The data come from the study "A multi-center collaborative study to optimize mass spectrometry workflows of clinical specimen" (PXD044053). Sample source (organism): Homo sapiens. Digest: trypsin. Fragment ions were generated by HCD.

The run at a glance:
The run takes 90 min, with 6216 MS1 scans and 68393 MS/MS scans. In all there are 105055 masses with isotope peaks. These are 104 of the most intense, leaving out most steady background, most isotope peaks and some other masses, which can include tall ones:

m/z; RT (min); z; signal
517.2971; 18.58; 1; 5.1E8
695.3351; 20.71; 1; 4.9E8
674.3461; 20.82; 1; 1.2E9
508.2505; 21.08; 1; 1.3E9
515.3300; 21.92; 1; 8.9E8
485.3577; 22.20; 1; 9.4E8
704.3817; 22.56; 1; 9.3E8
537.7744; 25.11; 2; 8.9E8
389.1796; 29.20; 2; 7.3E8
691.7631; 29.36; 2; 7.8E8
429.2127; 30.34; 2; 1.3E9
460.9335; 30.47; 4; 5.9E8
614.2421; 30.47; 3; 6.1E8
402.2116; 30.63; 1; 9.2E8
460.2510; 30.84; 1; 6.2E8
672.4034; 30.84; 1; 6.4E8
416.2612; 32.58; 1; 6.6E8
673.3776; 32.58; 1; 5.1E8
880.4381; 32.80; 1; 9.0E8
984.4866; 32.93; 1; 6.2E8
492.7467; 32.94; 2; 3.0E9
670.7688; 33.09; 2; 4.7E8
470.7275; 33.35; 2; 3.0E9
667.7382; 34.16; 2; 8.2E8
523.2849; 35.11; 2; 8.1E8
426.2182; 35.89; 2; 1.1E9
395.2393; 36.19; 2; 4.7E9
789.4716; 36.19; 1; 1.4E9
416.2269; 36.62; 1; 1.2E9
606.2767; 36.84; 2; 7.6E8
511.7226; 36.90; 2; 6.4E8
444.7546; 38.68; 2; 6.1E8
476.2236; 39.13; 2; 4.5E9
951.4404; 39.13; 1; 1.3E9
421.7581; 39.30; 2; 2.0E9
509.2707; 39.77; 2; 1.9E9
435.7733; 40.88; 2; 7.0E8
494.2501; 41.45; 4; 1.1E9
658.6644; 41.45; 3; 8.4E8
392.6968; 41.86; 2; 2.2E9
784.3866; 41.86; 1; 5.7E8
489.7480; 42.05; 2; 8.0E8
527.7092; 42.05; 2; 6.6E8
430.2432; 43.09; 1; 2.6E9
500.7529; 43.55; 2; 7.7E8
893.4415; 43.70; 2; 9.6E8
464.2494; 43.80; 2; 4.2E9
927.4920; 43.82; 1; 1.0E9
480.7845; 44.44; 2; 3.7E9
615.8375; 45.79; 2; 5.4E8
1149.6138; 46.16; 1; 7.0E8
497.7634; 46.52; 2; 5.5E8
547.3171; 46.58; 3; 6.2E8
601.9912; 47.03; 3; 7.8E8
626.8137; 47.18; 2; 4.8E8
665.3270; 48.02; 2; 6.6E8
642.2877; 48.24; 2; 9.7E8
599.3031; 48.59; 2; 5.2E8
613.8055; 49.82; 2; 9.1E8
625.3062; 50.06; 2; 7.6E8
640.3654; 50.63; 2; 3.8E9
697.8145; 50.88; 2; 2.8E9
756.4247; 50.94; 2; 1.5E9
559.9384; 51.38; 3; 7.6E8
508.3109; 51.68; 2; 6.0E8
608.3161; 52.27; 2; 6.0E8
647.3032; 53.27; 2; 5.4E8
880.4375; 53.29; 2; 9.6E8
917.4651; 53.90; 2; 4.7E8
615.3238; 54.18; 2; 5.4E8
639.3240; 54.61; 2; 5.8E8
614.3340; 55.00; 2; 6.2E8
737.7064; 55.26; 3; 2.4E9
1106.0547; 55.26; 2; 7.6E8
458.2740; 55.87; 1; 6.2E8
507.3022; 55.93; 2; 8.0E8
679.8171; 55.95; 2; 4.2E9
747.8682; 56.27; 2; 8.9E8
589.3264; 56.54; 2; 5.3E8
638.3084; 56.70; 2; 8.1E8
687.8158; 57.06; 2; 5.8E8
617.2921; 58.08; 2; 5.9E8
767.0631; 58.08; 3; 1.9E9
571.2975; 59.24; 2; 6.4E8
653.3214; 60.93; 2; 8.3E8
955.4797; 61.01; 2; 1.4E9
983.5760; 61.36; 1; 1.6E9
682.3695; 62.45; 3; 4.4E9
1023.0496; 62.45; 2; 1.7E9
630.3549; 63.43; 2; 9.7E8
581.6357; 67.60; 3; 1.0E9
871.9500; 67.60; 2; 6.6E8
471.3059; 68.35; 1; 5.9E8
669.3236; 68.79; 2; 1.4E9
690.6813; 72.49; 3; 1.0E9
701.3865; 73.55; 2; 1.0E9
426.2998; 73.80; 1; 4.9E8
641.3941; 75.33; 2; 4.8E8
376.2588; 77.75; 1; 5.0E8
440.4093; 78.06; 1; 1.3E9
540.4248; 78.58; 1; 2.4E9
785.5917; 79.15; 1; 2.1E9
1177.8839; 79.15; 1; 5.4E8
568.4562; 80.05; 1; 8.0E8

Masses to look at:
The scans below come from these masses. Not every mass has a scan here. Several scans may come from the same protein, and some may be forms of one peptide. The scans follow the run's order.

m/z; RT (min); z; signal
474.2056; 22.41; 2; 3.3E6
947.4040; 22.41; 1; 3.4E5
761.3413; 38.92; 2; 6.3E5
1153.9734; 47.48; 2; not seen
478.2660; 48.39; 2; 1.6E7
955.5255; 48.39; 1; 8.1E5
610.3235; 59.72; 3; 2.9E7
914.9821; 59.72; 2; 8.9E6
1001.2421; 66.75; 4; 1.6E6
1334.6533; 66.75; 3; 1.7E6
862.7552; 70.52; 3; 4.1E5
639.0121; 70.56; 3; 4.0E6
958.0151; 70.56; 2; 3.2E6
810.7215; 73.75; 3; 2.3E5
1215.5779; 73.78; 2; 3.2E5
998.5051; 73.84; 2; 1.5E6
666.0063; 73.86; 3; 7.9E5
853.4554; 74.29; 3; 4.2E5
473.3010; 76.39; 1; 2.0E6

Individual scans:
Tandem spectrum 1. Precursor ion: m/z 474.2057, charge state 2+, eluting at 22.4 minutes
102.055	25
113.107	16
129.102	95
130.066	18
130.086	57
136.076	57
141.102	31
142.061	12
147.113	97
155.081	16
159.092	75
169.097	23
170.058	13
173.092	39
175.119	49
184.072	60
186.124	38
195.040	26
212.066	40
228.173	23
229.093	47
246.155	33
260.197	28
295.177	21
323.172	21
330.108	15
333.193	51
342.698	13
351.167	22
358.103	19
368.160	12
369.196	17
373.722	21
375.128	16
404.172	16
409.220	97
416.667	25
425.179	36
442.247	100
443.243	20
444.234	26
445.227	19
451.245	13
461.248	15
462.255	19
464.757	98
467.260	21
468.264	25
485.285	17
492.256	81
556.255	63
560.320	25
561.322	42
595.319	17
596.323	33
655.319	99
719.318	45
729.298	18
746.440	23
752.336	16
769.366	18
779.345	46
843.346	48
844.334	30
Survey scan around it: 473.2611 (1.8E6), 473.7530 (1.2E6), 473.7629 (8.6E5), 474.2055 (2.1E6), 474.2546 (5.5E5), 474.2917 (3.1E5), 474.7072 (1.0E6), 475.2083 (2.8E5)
Peaks accounted for:
| m/z | ion |
|---|---|
| 175.119 | y1 |
| 246.155 | y2 |
| 409.220 | y3 |
| 556.255 | y4 |
| 719.318 | y5 |
| 229.093 | b2 |
| 492.256 | y4-CH4SO |
| 655.319 | y5-CH4SO |
| 769.366 | y6-CH4SO |
| 212.066 | b2-NH3 |
| 375.128 | b3-NH3 |
| 136.076 | Imm-Y |
Plausible peptides: {"NNYM(ox)YAR": "very strong, 99%"}
Source protein: Neuronal pentraxin receptor (NPTXR, O95502)

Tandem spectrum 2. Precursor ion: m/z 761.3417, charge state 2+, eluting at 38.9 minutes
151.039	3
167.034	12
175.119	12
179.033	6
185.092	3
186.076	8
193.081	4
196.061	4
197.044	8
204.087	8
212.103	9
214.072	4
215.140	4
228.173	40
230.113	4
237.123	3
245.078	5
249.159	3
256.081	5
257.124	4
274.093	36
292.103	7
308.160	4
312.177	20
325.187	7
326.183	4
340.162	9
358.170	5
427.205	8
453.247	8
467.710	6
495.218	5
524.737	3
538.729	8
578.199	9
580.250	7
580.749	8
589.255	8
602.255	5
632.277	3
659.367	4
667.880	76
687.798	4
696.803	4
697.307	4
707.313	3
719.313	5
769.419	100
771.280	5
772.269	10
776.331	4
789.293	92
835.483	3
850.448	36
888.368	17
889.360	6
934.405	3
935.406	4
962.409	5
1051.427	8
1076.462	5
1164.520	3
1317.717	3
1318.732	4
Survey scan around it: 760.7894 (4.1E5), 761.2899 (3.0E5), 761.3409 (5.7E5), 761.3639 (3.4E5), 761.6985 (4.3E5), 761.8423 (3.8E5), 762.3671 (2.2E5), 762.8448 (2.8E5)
Peaks accounted for:
| m/z | ion |
|---|---|
| 175.119 | y1 |
| 312.177 | y2 |
| 427.205 | y3 |
| 578.199 | y4 |
| 789.293 | y6 |
| 888.368 | y7 |
| 1051.427 | y8 |
| 1164.520 | y9 |
| 697.307 | y11++ |
| 257.124 | b3 |
| 358.170 | b4 |
| 771.280 | y6-H2O |
| 772.269 | y6-NH3 |
| 340.162 | b4-H2O |
| 453.247 | b5-H2O |
Plausible peptides: {"GAQTLYVPNC(triox)DHR": "strong, 90%"}
Source protein: Insulin-like growth factor-binding protein 6 (IGFBP6, P24592)

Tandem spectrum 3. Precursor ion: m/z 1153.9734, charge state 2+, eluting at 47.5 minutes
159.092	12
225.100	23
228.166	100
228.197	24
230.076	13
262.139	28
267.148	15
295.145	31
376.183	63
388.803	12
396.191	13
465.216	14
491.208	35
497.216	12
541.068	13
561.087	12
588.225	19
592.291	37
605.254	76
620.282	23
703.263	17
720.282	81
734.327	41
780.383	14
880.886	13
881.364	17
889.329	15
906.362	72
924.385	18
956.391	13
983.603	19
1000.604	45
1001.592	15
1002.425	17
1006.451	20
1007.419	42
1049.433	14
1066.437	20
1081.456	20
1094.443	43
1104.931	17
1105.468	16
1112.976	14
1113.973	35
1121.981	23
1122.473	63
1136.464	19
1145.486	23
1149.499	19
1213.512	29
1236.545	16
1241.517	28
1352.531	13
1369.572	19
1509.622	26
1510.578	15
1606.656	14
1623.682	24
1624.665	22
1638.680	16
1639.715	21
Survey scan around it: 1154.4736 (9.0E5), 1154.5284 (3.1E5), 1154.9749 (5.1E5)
Peaks accounted for:
| m/z | ion |
|---|---|
| 262.139 | y2 |
| 376.183 | y3 |
| 491.208 | y4 |
| 605.254 | y5 |
| 720.282 | y6 |
| 906.362 | y7 |
| 1007.419 | y8 |
| 1094.443 | y9 |
| 1241.517 | y10 |
| 1369.572 | y11 |
| 956.391 | y16++ |
| 295.145 | b2 |
| 396.191 | b3 |
| 620.282 | b5 |
| 734.327 | b6 |
| 1066.437 | b9 |
| 1213.512 | b10 |
| 588.225 | y5-NH3 |
| 703.263 | y6-NH3 |
| 889.329 | y7-NH3 |
| 1352.531 | y11-NH3 |
| 1509.622 | y13-CH4SO |
| 924.385 | y16-CH4SO++ |
| 465.216 | b4-H2O |
| 1049.433 | b9-NH3 |
| 1236.545 | b11-CH4SO |
| 267.148 | a2 |
| 592.291 | a5 |
| 1121.981 | prec-CH4SO++ |
| 225.100 | int(SH) |
| 230.076 | int(DN) |
| 159.092 | Imm-W |
Plausible peptides: {"FFTSHNGM(ox)QFSTWDNDNDK": "very strong, 99%"}
Source protein: Fibrinogen gamma chain (FGG, P02679)

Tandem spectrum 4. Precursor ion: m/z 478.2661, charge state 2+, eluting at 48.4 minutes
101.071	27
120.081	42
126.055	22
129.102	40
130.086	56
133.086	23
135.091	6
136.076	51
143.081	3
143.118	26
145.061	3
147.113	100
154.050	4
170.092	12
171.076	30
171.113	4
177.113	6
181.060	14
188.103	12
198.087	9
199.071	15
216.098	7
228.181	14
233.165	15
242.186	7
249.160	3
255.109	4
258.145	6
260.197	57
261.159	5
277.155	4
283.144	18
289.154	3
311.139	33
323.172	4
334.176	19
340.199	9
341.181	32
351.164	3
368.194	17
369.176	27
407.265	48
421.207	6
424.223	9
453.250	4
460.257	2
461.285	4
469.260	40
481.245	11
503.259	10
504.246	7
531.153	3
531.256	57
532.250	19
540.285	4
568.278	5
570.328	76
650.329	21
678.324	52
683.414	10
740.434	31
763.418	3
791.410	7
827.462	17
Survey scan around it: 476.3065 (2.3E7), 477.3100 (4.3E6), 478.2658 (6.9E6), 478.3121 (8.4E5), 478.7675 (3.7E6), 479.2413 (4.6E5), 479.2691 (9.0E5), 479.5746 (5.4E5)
Peaks accounted for:
| m/z | ion |
|---|---|
| 147.113 | y1 |
| 260.197 | y2 |
| 407.265 | y3 |
| 570.328 | y4 |
| 683.414 | y5 |
| 740.434 | y6 |
| 827.462 | y7 |
| 216.098 | b2 |
| 129.102 | y1-H2O |
| 130.086 | y1-NH3 |
| 242.186 | y2-H2O |
| 277.155 | y4-NH3++ |
| 198.087 | b2-H2O |
| 199.071 | b2-NH3 |
| 255.109 | b3-H2O |
| 368.194 | b4-H2O |
| 369.176 | b4-NH3 |
| 531.256 | b5-H2O |
| 678.324 | b6-H2O |
| 791.410 | b7-H2O |
| 101.071 | a1 |
| 188.103 | a2 |
| 469.260 | prec-H2O++ |
| 143.118 | int(GL-CO) |
| 145.061 | int(SG) |
| 171.113 | int(GL) |
| 233.165 | int(FI-CO) |
| 258.145 | int(SGL) |
| 261.159 | int(FI) |
| 283.144 | int(YF-CO) |
| 311.139 | int(YF) |
| 334.176 | int(GLY) |
| 421.207 | int(SGLY) |
| 424.223 | int(LYF) |
| 481.245 | int(GLYF) |
| 120.081 | Imm-F |
| 136.076 | Imm-Y |
Plausible peptides: {"QSGLYFIK": "very strong, 99%"}
Source protein: Fibrinogen gamma chain (FGG, P02679)

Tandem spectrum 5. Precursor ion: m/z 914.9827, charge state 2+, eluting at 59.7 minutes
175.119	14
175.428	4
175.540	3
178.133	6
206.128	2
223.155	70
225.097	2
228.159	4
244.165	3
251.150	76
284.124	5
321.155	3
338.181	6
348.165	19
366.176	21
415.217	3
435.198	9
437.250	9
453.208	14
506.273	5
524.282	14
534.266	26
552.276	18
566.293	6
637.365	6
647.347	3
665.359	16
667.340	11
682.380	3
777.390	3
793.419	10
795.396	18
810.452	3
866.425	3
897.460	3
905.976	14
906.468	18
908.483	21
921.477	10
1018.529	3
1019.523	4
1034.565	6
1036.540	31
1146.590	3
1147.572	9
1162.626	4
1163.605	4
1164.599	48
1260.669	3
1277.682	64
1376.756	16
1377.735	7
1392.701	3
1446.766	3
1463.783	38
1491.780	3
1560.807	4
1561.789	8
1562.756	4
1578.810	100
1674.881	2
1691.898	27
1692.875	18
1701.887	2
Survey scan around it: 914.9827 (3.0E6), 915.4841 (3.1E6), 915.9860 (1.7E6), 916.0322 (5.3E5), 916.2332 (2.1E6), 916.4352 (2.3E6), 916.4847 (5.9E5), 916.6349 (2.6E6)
Peaks accounted for:
| m/z | ion |
|---|---|
| 175.119 | y1 |
| 338.181 | y2 |
| 437.250 | y3 |
| 566.293 | y4 |
| 667.340 | y5 |
| 795.396 | y6 |
| 908.483 | y7 |
| 1036.540 | y8 |
| 1164.599 | y9 |
| 1277.682 | y10 |
| 1376.756 | y11 |
| 1463.783 | y12 |
| 1578.810 | y13 |
| 1691.898 | y14 |
| 251.150 | b2 |
| 366.176 | b3 |
| 453.208 | b4 |
| 552.276 | b5 |
| 665.359 | b6 |
| 793.419 | b7 |
| 921.477 | b8 |
| 1034.565 | b9 |
| 1162.626 | b10 |
| 1392.701 | b12 |
| 1491.780 | b13 |
| 321.155 | y2-NH3 |
| 777.390 | y6-H2O |
| 1018.529 | y8-H2O |
| 1019.523 | y8-NH3 |
| 1146.590 | y9-H2O |
| 1147.572 | y9-NH3 |
| 1446.766 | y12-NH3 |
| 1560.807 | y13-H2O |
| 1561.789 | y13-NH3 |
| 1674.881 | y14-NH3 |
| 348.165 | b3-H2O |
| 435.198 | b4-H2O |
| 534.266 | b5-H2O |
| 647.347 | b6-H2O |
| 223.155 | a2 |
| 524.282 | a5 |
| 637.365 | a6 |
| 905.976 | prec-H2O++ |
| 906.468 | prec-NH3++ |
| 415.217 | int(LDSV) |
Plausible peptides: {"HLDSVLQQLQTEVYR": "very strong, 99%"}
Source protein: Insulin-like growth factor-binding protein 6 (IGFBP6, P24592)

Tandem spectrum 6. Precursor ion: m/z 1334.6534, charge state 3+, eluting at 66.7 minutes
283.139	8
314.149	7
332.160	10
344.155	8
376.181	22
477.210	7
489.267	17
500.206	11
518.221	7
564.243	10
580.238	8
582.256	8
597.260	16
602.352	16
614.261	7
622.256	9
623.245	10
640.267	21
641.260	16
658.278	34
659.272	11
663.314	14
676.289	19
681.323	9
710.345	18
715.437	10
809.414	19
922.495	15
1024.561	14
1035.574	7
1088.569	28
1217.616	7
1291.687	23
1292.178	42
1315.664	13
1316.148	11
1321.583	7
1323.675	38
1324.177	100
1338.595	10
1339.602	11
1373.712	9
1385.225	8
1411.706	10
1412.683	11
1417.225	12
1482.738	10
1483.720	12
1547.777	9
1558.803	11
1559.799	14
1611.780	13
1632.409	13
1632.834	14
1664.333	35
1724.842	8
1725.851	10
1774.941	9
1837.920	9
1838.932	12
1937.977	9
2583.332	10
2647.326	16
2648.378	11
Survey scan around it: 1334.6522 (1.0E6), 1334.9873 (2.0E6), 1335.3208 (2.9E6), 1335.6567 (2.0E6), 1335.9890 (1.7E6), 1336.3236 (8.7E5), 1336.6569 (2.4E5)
Peaks accounted for:
| m/z | ion |
|---|---|
| 376.181 | y3 |
| 489.267 | y4 |
| 602.352 | y5 |
| 715.437 | y6 |
| 1088.569 | y9 |
| 1217.616 | y10 |
| 1411.706 | y12 |
| 1482.738 | y13 |
| 1611.780 | y14 |
| 1724.842 | y15 |
| 1837.920 | y16 |
| 1323.675 | y24++ |
| 518.221 | b6 |
| 676.289 | b8 |
| 1547.777 | y14-CH4SO |
| 1291.687 | y24-CH4SO++ |
| 500.206 | b6-H2O |
| 658.278 | b8-H2O |
| 659.272 | b8-NH3 |
| 1338.595 | b14-H2O |
| 1339.602 | b14-NH3 |
| 283.139 | int(PGQ) |
| 314.149 | int(PFS-H2O) |
| 332.160 | int(PFS) |
| 344.155 | int(GTGQ) |
| 582.256 | int(PFSYS) |
| 597.260 | int(PGQANE) |
| 681.323 | int(PFSYSV) |
| 1292.178 | y24-CH4SO++ 13C |
| 1324.177 | y24++ 13C |
| 1725.851 | y15 13C |
| 1838.932 | y16 13C |
Plausible peptides: {"SSGTGQGTPFSYSVPGQANEIVLLEAGHEPM(ox)ELLINDK": "strong, 90%"}
Source protein: Neuronal pentraxin receptor (NPTXR, O95502)

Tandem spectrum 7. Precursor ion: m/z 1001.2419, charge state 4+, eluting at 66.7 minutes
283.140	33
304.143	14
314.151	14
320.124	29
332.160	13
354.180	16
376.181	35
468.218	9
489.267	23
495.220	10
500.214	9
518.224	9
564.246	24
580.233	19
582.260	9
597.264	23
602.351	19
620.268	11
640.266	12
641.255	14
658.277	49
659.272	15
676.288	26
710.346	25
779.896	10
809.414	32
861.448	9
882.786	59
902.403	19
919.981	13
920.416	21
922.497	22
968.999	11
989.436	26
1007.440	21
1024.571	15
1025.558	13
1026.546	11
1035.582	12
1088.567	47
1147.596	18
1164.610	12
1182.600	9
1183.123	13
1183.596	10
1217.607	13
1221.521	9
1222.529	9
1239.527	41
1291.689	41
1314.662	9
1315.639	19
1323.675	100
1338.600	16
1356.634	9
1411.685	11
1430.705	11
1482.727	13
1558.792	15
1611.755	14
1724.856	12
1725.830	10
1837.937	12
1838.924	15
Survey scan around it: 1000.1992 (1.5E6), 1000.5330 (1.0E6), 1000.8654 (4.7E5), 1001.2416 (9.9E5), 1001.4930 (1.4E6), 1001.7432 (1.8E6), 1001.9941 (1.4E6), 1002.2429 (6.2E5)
Same neutral mass as scan 6, at another charge and at about the same time. Shared peaks include that scan's y9, y10, y12, y13, y14, y15, y16 and y24++.
Peaks accounted for:
| m/z | ion |
|---|---|
| 376.181 | y3 |
| 489.267 | y4 |
| 602.351 | y5 |
| 1088.567 | y9 |
| 1217.607 | y10 |
| 1411.685 | y12 |
| 1482.727 | y13 |
| 1611.755 | y14 |
| 1724.856 | y15 |
| 1837.937 | y16 |
| 968.999 | y17++ |
| 1025.558 | y18++ |
| 1182.600 | y21++ |
| 1323.675 | y24++ |
| 882.786 | y24+++ |
| 518.224 | b6 |
| 676.288 | b8 |
| 920.416 | b10 |
| 1007.440 | b11 |
| 1024.571 | y9-CH4SO |
| 1314.662 | y24-H2O++ |
| 500.214 | b6-H2O |
| 658.277 | b8-H2O |
| 902.403 | b10-H2O |
| 989.436 | b11-H2O |
| 1239.527 | b13-H2O |
| 1338.600 | b14-H2O |
| 283.140 | int(PGQ) |
| 314.151 | int(PFS-H2O) |
| 332.160 | int(PFS) |
| 354.180 | int(PGQA) |
| 468.218 | int(PGQAN) |
| 495.220 | int(PFSY) |
| 597.264 | int(PGQANE) |
Plausible peptides: {"SSGTGQGTPFSYSVPGQANEIVLLEAGHEPM(ox)ELLINDK": "strong, 90%"}
Source protein: Neuronal pentraxin receptor (NPTXR, O95502)

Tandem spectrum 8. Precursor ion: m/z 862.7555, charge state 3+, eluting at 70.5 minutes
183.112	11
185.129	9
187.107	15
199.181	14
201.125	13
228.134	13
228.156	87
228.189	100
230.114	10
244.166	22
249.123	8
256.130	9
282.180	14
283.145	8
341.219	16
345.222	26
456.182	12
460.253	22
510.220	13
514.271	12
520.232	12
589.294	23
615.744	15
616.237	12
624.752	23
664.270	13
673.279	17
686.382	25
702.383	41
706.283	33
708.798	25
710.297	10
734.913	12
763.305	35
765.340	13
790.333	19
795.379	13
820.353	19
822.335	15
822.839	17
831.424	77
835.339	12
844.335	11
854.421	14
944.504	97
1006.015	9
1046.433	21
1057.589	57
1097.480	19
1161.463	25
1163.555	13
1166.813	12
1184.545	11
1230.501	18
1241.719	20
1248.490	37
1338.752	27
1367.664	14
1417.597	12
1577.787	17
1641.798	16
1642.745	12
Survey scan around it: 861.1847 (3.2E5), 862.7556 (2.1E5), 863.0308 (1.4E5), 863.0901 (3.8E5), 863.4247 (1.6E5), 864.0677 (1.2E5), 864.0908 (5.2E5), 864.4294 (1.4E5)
Peaks accounted for:
| m/z | ion |
|---|---|
| 345.222 | y3 |
| 460.253 | y4 |
| 589.294 | y5 |
| 702.383 | y6 |
| 831.424 | y7 |
| 944.504 | y8 |
| 1057.589 | y9 |
| 1241.719 | y11 |
| 1338.752 | y12 |
| 706.283 | b6 |
| 763.305 | b7 |
| 1046.433 | b9 |
| 1161.463 | b10 |
| 1248.490 | b11 |
| 624.752 | b11++ |
| 673.279 | b12++ |
| 708.798 | b13++ |
| 765.340 | b14++ |
| 1642.745 | b15 |
| 1230.501 | b11-H2O |
| 615.744 | b11-H2O++ |
| 616.237 | b11-NH3++ |
| 664.270 | b12-H2O++ |
| 185.129 | int(AL) |
| 256.130 | int(SPA) |
| 282.180 | int(PAL) |
Plausible peptides: {"RDTM(ox)ADGPWDSPALILELEDAVR": "very strong, 99%"}
Source protein: Neuronal pentraxin receptor (NPTXR, O95502)

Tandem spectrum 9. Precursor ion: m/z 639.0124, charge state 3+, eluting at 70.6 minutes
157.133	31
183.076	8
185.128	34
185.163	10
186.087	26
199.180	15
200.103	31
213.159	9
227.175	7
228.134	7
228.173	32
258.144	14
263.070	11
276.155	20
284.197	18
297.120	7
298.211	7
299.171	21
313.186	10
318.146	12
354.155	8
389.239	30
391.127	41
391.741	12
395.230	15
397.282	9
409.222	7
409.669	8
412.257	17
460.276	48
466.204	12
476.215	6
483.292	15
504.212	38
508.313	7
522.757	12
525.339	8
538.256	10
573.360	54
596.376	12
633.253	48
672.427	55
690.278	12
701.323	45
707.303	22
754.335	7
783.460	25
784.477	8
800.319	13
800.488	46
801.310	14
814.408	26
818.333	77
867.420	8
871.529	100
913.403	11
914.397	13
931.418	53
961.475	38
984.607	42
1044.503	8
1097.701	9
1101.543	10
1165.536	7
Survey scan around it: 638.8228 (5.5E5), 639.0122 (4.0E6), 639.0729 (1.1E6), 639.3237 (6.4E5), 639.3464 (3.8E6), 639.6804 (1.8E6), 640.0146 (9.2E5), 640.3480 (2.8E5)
Peaks accounted for:
| m/z | ion |
|---|---|
| 276.155 | y2 |
| 389.239 | y3 |
| 460.276 | y4 |
| 573.360 | y5 |
| 672.427 | y6 |
| 800.488 | y7 |
| 871.529 | y8 |
| 984.607 | y9 |
| 1097.701 | y10 |
| 263.070 | b2 |
| 391.127 | b3 |
| 504.212 | b4 |
| 633.253 | b5 |
| 690.278 | b6 |
| 818.333 | b7 |
| 931.418 | b8 |
| 1044.503 | b9 |
| 258.144 | y2-H2O |
| 783.460 | y7-NH3 |
| 391.741 | y7-H2O++ |
| 754.335 | b7-CH4SO |
| 800.319 | b7-H2O |
| 801.310 | b7-NH3 |
| 867.420 | b8-CH4SO |
| 913.403 | b8-H2O |
| 914.397 | b8-NH3 |
| 476.215 | a4 |
| 157.133 | int(LA-CO) |
| 185.128 | int(LA) |
| 185.163 | int(VL-CO) |
| 186.087 | int(GQ) |
| 199.180 | int(LL-CO) |
| 200.103 | int(AQ) |
| 213.159 | int(VL) |
| 227.175 | int(LL) |
| 228.134 | int(QV) |
| 284.197 | int(VLA) |
| 298.211 | int(LLA) |
| 299.171 | int(GQL) |
| 313.186 | int(LAQ) |
| 397.282 | int(VLAL) |
| 412.257 | int(GQLL) |
Plausible peptides: {"M(ox)DQLEGQLLAQVLALEK": "very strong, 99%"}
Source protein: Neuronal pentraxin receptor (NPTXR, O95502)

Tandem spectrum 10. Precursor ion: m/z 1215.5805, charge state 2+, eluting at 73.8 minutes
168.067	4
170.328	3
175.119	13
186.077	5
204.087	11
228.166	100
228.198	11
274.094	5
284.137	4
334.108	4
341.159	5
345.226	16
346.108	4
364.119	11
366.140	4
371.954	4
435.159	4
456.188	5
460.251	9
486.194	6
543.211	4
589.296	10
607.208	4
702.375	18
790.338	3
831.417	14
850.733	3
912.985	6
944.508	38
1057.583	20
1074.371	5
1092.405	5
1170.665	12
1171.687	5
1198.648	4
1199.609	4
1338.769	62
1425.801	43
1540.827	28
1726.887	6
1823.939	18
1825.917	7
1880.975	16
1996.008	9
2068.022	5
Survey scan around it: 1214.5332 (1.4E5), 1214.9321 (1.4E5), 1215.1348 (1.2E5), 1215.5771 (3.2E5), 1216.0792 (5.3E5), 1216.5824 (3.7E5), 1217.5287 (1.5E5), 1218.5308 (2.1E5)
Compared with scan 8, this peptide measures about 156.10 Da lighter. Recurring here: scan 8's y3, y4, y5, y6, y7, y8, y9 and y12. Moved by the same mass: scan 8's b7 to 607.208 (b6 here), b11 to 1092.405 (b10 here).
Peaks accounted for:
| m/z | ion |
|---|---|
| 175.119 | y1 |
| 345.226 | y3 |
| 460.251 | y4 |
| 589.296 | y5 |
| 702.375 | y6 |
| 831.417 | y7 |
| 944.508 | y8 |
| 1057.583 | y9 |
| 1170.665 | y10 |
| 1338.769 | y12 |
| 1425.801 | y13 |
| 1540.827 | y14 |
| 1726.887 | y15 |
| 1823.939 | y16 |
| 1880.975 | y17 |
| 1996.008 | y18 |
| 364.119 | b3 |
| 435.159 | b4 |
| 607.208 | b6 |
| 1092.405 | b10 |
| 346.108 | b3-H2O |
| 1074.371 | b10-H2O |
| 334.108 | int(M(ox)AD) |
| 341.159 | int(GPW) |
| 456.188 | int(DGPW) |
Plausible peptides: {"DTM(ox)ADGPWDSPALILELEDAVR": "very strong, 99%"}
Source protein: Neuronal pentraxin receptor (NPTXR, O95502)

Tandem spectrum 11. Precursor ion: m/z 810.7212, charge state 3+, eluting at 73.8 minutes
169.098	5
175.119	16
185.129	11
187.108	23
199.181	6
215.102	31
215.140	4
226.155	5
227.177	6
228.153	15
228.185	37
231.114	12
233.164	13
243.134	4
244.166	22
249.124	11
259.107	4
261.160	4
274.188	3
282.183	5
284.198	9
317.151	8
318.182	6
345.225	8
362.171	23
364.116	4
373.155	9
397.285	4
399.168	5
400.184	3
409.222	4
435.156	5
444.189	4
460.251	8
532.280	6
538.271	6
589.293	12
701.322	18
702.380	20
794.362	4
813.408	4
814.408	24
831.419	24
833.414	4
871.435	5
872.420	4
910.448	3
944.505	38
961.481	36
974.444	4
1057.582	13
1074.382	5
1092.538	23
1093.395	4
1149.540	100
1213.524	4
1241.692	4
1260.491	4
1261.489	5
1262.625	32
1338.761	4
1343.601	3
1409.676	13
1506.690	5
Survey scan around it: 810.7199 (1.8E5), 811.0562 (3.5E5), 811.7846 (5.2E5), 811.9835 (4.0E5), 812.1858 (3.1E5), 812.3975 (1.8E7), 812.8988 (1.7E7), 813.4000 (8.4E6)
Same neutral mass as scan 10, at another charge and at about the same time. The peaks in common include that scan's y3, y4, y5, y6, y7, y8, y9 and y12.
Peaks accounted for:
| m/z | ion |
|---|---|
| 175.119 | y1 |
| 274.188 | y2 |
| 345.225 | y3 |
| 460.251 | y4 |
| 589.293 | y5 |
| 702.380 | y6 |
| 831.419 | y7 |
| 944.505 | y8 |
| 1057.582 | y9 |
| 1241.692 | y11 |
| 1338.761 | y12 |
| 364.116 | b3 |
| 435.156 | b4 |
| 1260.491 | b12 |
| 813.408 | y7-H2O |
| 1149.540 | y21-NH3++ |
| 1074.382 | b10-H2O |
| 282.183 | int(PAL) |
| 399.168 | int(PWD) |
| 1261.489 | b12 13C |
Plausible peptides: {"DTM(ox)ADGPWDSPALILELEDAVR": "very strong, 99%"}
Source protein: Neuronal pentraxin receptor (NPTXR, O95502)

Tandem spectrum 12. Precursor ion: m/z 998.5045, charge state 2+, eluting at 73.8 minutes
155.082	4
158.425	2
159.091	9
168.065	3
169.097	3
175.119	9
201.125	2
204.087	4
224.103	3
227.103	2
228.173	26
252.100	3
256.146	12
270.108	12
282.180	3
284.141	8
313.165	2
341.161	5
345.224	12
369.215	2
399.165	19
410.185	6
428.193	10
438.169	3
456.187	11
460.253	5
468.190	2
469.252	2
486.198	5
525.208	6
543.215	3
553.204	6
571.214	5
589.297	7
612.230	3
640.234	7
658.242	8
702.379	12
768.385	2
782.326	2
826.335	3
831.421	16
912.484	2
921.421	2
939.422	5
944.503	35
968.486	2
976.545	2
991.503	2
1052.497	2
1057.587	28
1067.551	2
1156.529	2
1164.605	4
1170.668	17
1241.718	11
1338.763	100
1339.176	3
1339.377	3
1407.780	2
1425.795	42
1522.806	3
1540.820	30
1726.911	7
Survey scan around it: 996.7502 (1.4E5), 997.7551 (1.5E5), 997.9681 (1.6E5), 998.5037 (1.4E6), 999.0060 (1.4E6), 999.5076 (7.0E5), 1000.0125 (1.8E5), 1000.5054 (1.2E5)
Compared with scan 11, this peptide measures about 434.15 Da lighter. The peaks in common include that scan's y4, y5, y6, y7, y8, y9, y11 and y12. Moved by the same mass: that scan's b12 to 826.335 (b8 here).
Peaks accounted for:
| m/z | ion |
|---|---|
| 175.119 | y1 |
| 345.224 | y3 |
| 460.253 | y4 |
| 589.297 | y5 |
| 702.379 | y6 |
| 831.421 | y7 |
| 944.503 | y8 |
| 1057.587 | y9 |
| 1170.668 | y10 |
| 1241.718 | y11 |
| 1338.763 | y12 |
| 1425.795 | y13 |
| 1540.820 | y14 |
| 1726.911 | y15 |
| 912.484 | y16++ |
| 270.108 | b3 |
| 456.187 | b4 |
| 571.214 | b5 |
| 658.242 | b6 |
| 826.335 | b8 |
| 939.422 | b9 |
| 1052.497 | b10 |
| 1407.780 | y13-H2O |
| 1522.806 | y14-H2O |
| 252.100 | b3-H2O |
| 553.204 | b5-H2O |
| 640.234 | b6-H2O |
| 428.193 | a4 |
| 155.082 | int(GP) |
| 169.097 | int(PA) |
| 256.146 | int(PW-CO) |
| 282.180 | int(PAL) |
| 284.141 | int(PW) |
| 341.161 | int(GPW) |
| 369.215 | int(SPAL) |
| 399.165 | int(PWD) |
| 486.198 | int(PWDS) |
| 159.091 | Imm-W |
Plausible peptides: {"DGPWDSPALILELEDAVR": "very strong, 99%"}
Source protein: Neuronal pentraxin receptor (NPTXR, O95502)

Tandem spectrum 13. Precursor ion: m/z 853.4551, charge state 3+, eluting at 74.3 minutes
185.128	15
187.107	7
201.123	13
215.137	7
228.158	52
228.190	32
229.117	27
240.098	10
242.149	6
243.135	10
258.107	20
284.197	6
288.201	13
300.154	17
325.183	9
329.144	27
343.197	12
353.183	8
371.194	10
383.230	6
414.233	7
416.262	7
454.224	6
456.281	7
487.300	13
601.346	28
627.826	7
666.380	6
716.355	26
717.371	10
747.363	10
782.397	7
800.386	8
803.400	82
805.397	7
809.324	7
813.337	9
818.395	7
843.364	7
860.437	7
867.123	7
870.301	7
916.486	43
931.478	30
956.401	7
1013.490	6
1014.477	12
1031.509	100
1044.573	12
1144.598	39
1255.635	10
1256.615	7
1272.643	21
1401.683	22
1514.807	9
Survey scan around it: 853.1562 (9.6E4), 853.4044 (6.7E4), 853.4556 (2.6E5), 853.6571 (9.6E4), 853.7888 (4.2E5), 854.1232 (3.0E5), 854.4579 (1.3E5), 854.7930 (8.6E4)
Peaks accounted for:
| m/z | ion |
|---|---|
| 288.201 | y2 |
| 416.262 | y3 |
| 487.300 | y4 |
| 601.346 | y5 |
| 716.355 | y6 |
| 803.400 | y7 |
| 916.486 | y8 |
| 1031.509 | y9 |
| 1144.598 | y10 |
| 1272.643 | y11 |
| 1401.683 | y12 |
| 1514.807 | y13 |
| 229.117 | b2 |
| 300.154 | b3 |
| 371.194 | b4 |
| 747.363 | b8 |
| 860.437 | b9 |
| 931.478 | b10 |
| 1044.573 | b11 |
| 1013.490 | y9-H2O |
| 1014.477 | y9-NH3 |
| 1255.635 | y11-NH3 |
| 627.826 | y11-H2O++ |
| 353.183 | b4-H2O |
| 201.123 | a2 |
| 343.197 | a4 |
| 185.128 | int(LA) |
| 215.137 | int(LE-CO) |
| 240.098 | int(EQ-H2O) |
| 242.149 | int(QL) |
| 243.135 | int(LE) |
| 258.107 | int(EQ) |
| 329.144 | int(DAAA) |
Plausible peptides: {"IDAAAFTGLALLEQLDLSDNAQLR": "very strong, 99%"}
Source protein: Reticulon-4 receptor (RTN4R, Q9BZR6)

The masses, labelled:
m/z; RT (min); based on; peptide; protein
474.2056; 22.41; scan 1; NNYM(ox)YAR; NPTXR
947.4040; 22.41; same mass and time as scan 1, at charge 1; NNYM(ox)YAR; NPTXR
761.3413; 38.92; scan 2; GAQTLYVPNC(triox)DHR; IGFBP6
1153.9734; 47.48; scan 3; FFTSHNGM(ox)QFSTWDNDNDK; FGG
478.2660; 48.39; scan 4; QSGLYFIK; FGG
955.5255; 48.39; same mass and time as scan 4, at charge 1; QSGLYFIK; FGG
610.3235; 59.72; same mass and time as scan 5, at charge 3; HLDSVLQQLQTEVYR; IGFBP6
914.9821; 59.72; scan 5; HLDSVLQQLQTEVYR; IGFBP6
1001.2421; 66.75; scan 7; SSGTGQGTPFSYSVPGQANEIVLLEAGHEPM(ox)ELLINDK; NPTXR
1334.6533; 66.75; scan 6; SSGTGQGTPFSYSVPGQANEIVLLEAGHEPM(ox)ELLINDK; NPTXR
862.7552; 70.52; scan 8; RDTM(ox)ADGPWDSPALILELEDAVR; NPTXR
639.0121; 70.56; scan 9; M(ox)DQLEGQLLAQVLALEK; NPTXR
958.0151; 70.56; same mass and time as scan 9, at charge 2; M(ox)DQLEGQLLAQVLALEK; NPTXR
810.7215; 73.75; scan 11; DTM(ox)ADGPWDSPALILELEDAVR; NPTXR
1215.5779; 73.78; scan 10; DTM(ox)ADGPWDSPALILELEDAVR; NPTXR
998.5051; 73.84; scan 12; DGPWDSPALILELEDAVR; NPTXR
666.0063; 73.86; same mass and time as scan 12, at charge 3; DGPWDSPALILELEDAVR; NPTXR
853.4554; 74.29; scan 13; IDAAAFTGLALLEQLDLSDNAQLR; RTN4R
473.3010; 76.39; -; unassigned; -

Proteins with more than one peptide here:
- Scans 1, 6, 7, 8, 9, 10, 11 and 12: 6 peptides of Neuronal pentraxin receptor (NPTXR, O95502). These scans cover residues 176-198, 235-251, 302-308 and 329-366 of its 500 residues.
- Scans 2 and 5: 2 peptides of Insulin-like growth factor-binding protein 6 (IGFBP6, P24592). These scans cover residues 166-193 of its 240 residues.
- Scans 3 and 4: 2 peptides of Fibrinogen gamma chain (FGG, P02679). These scans cover residues 189-196 and 329-347 of its 453 residues.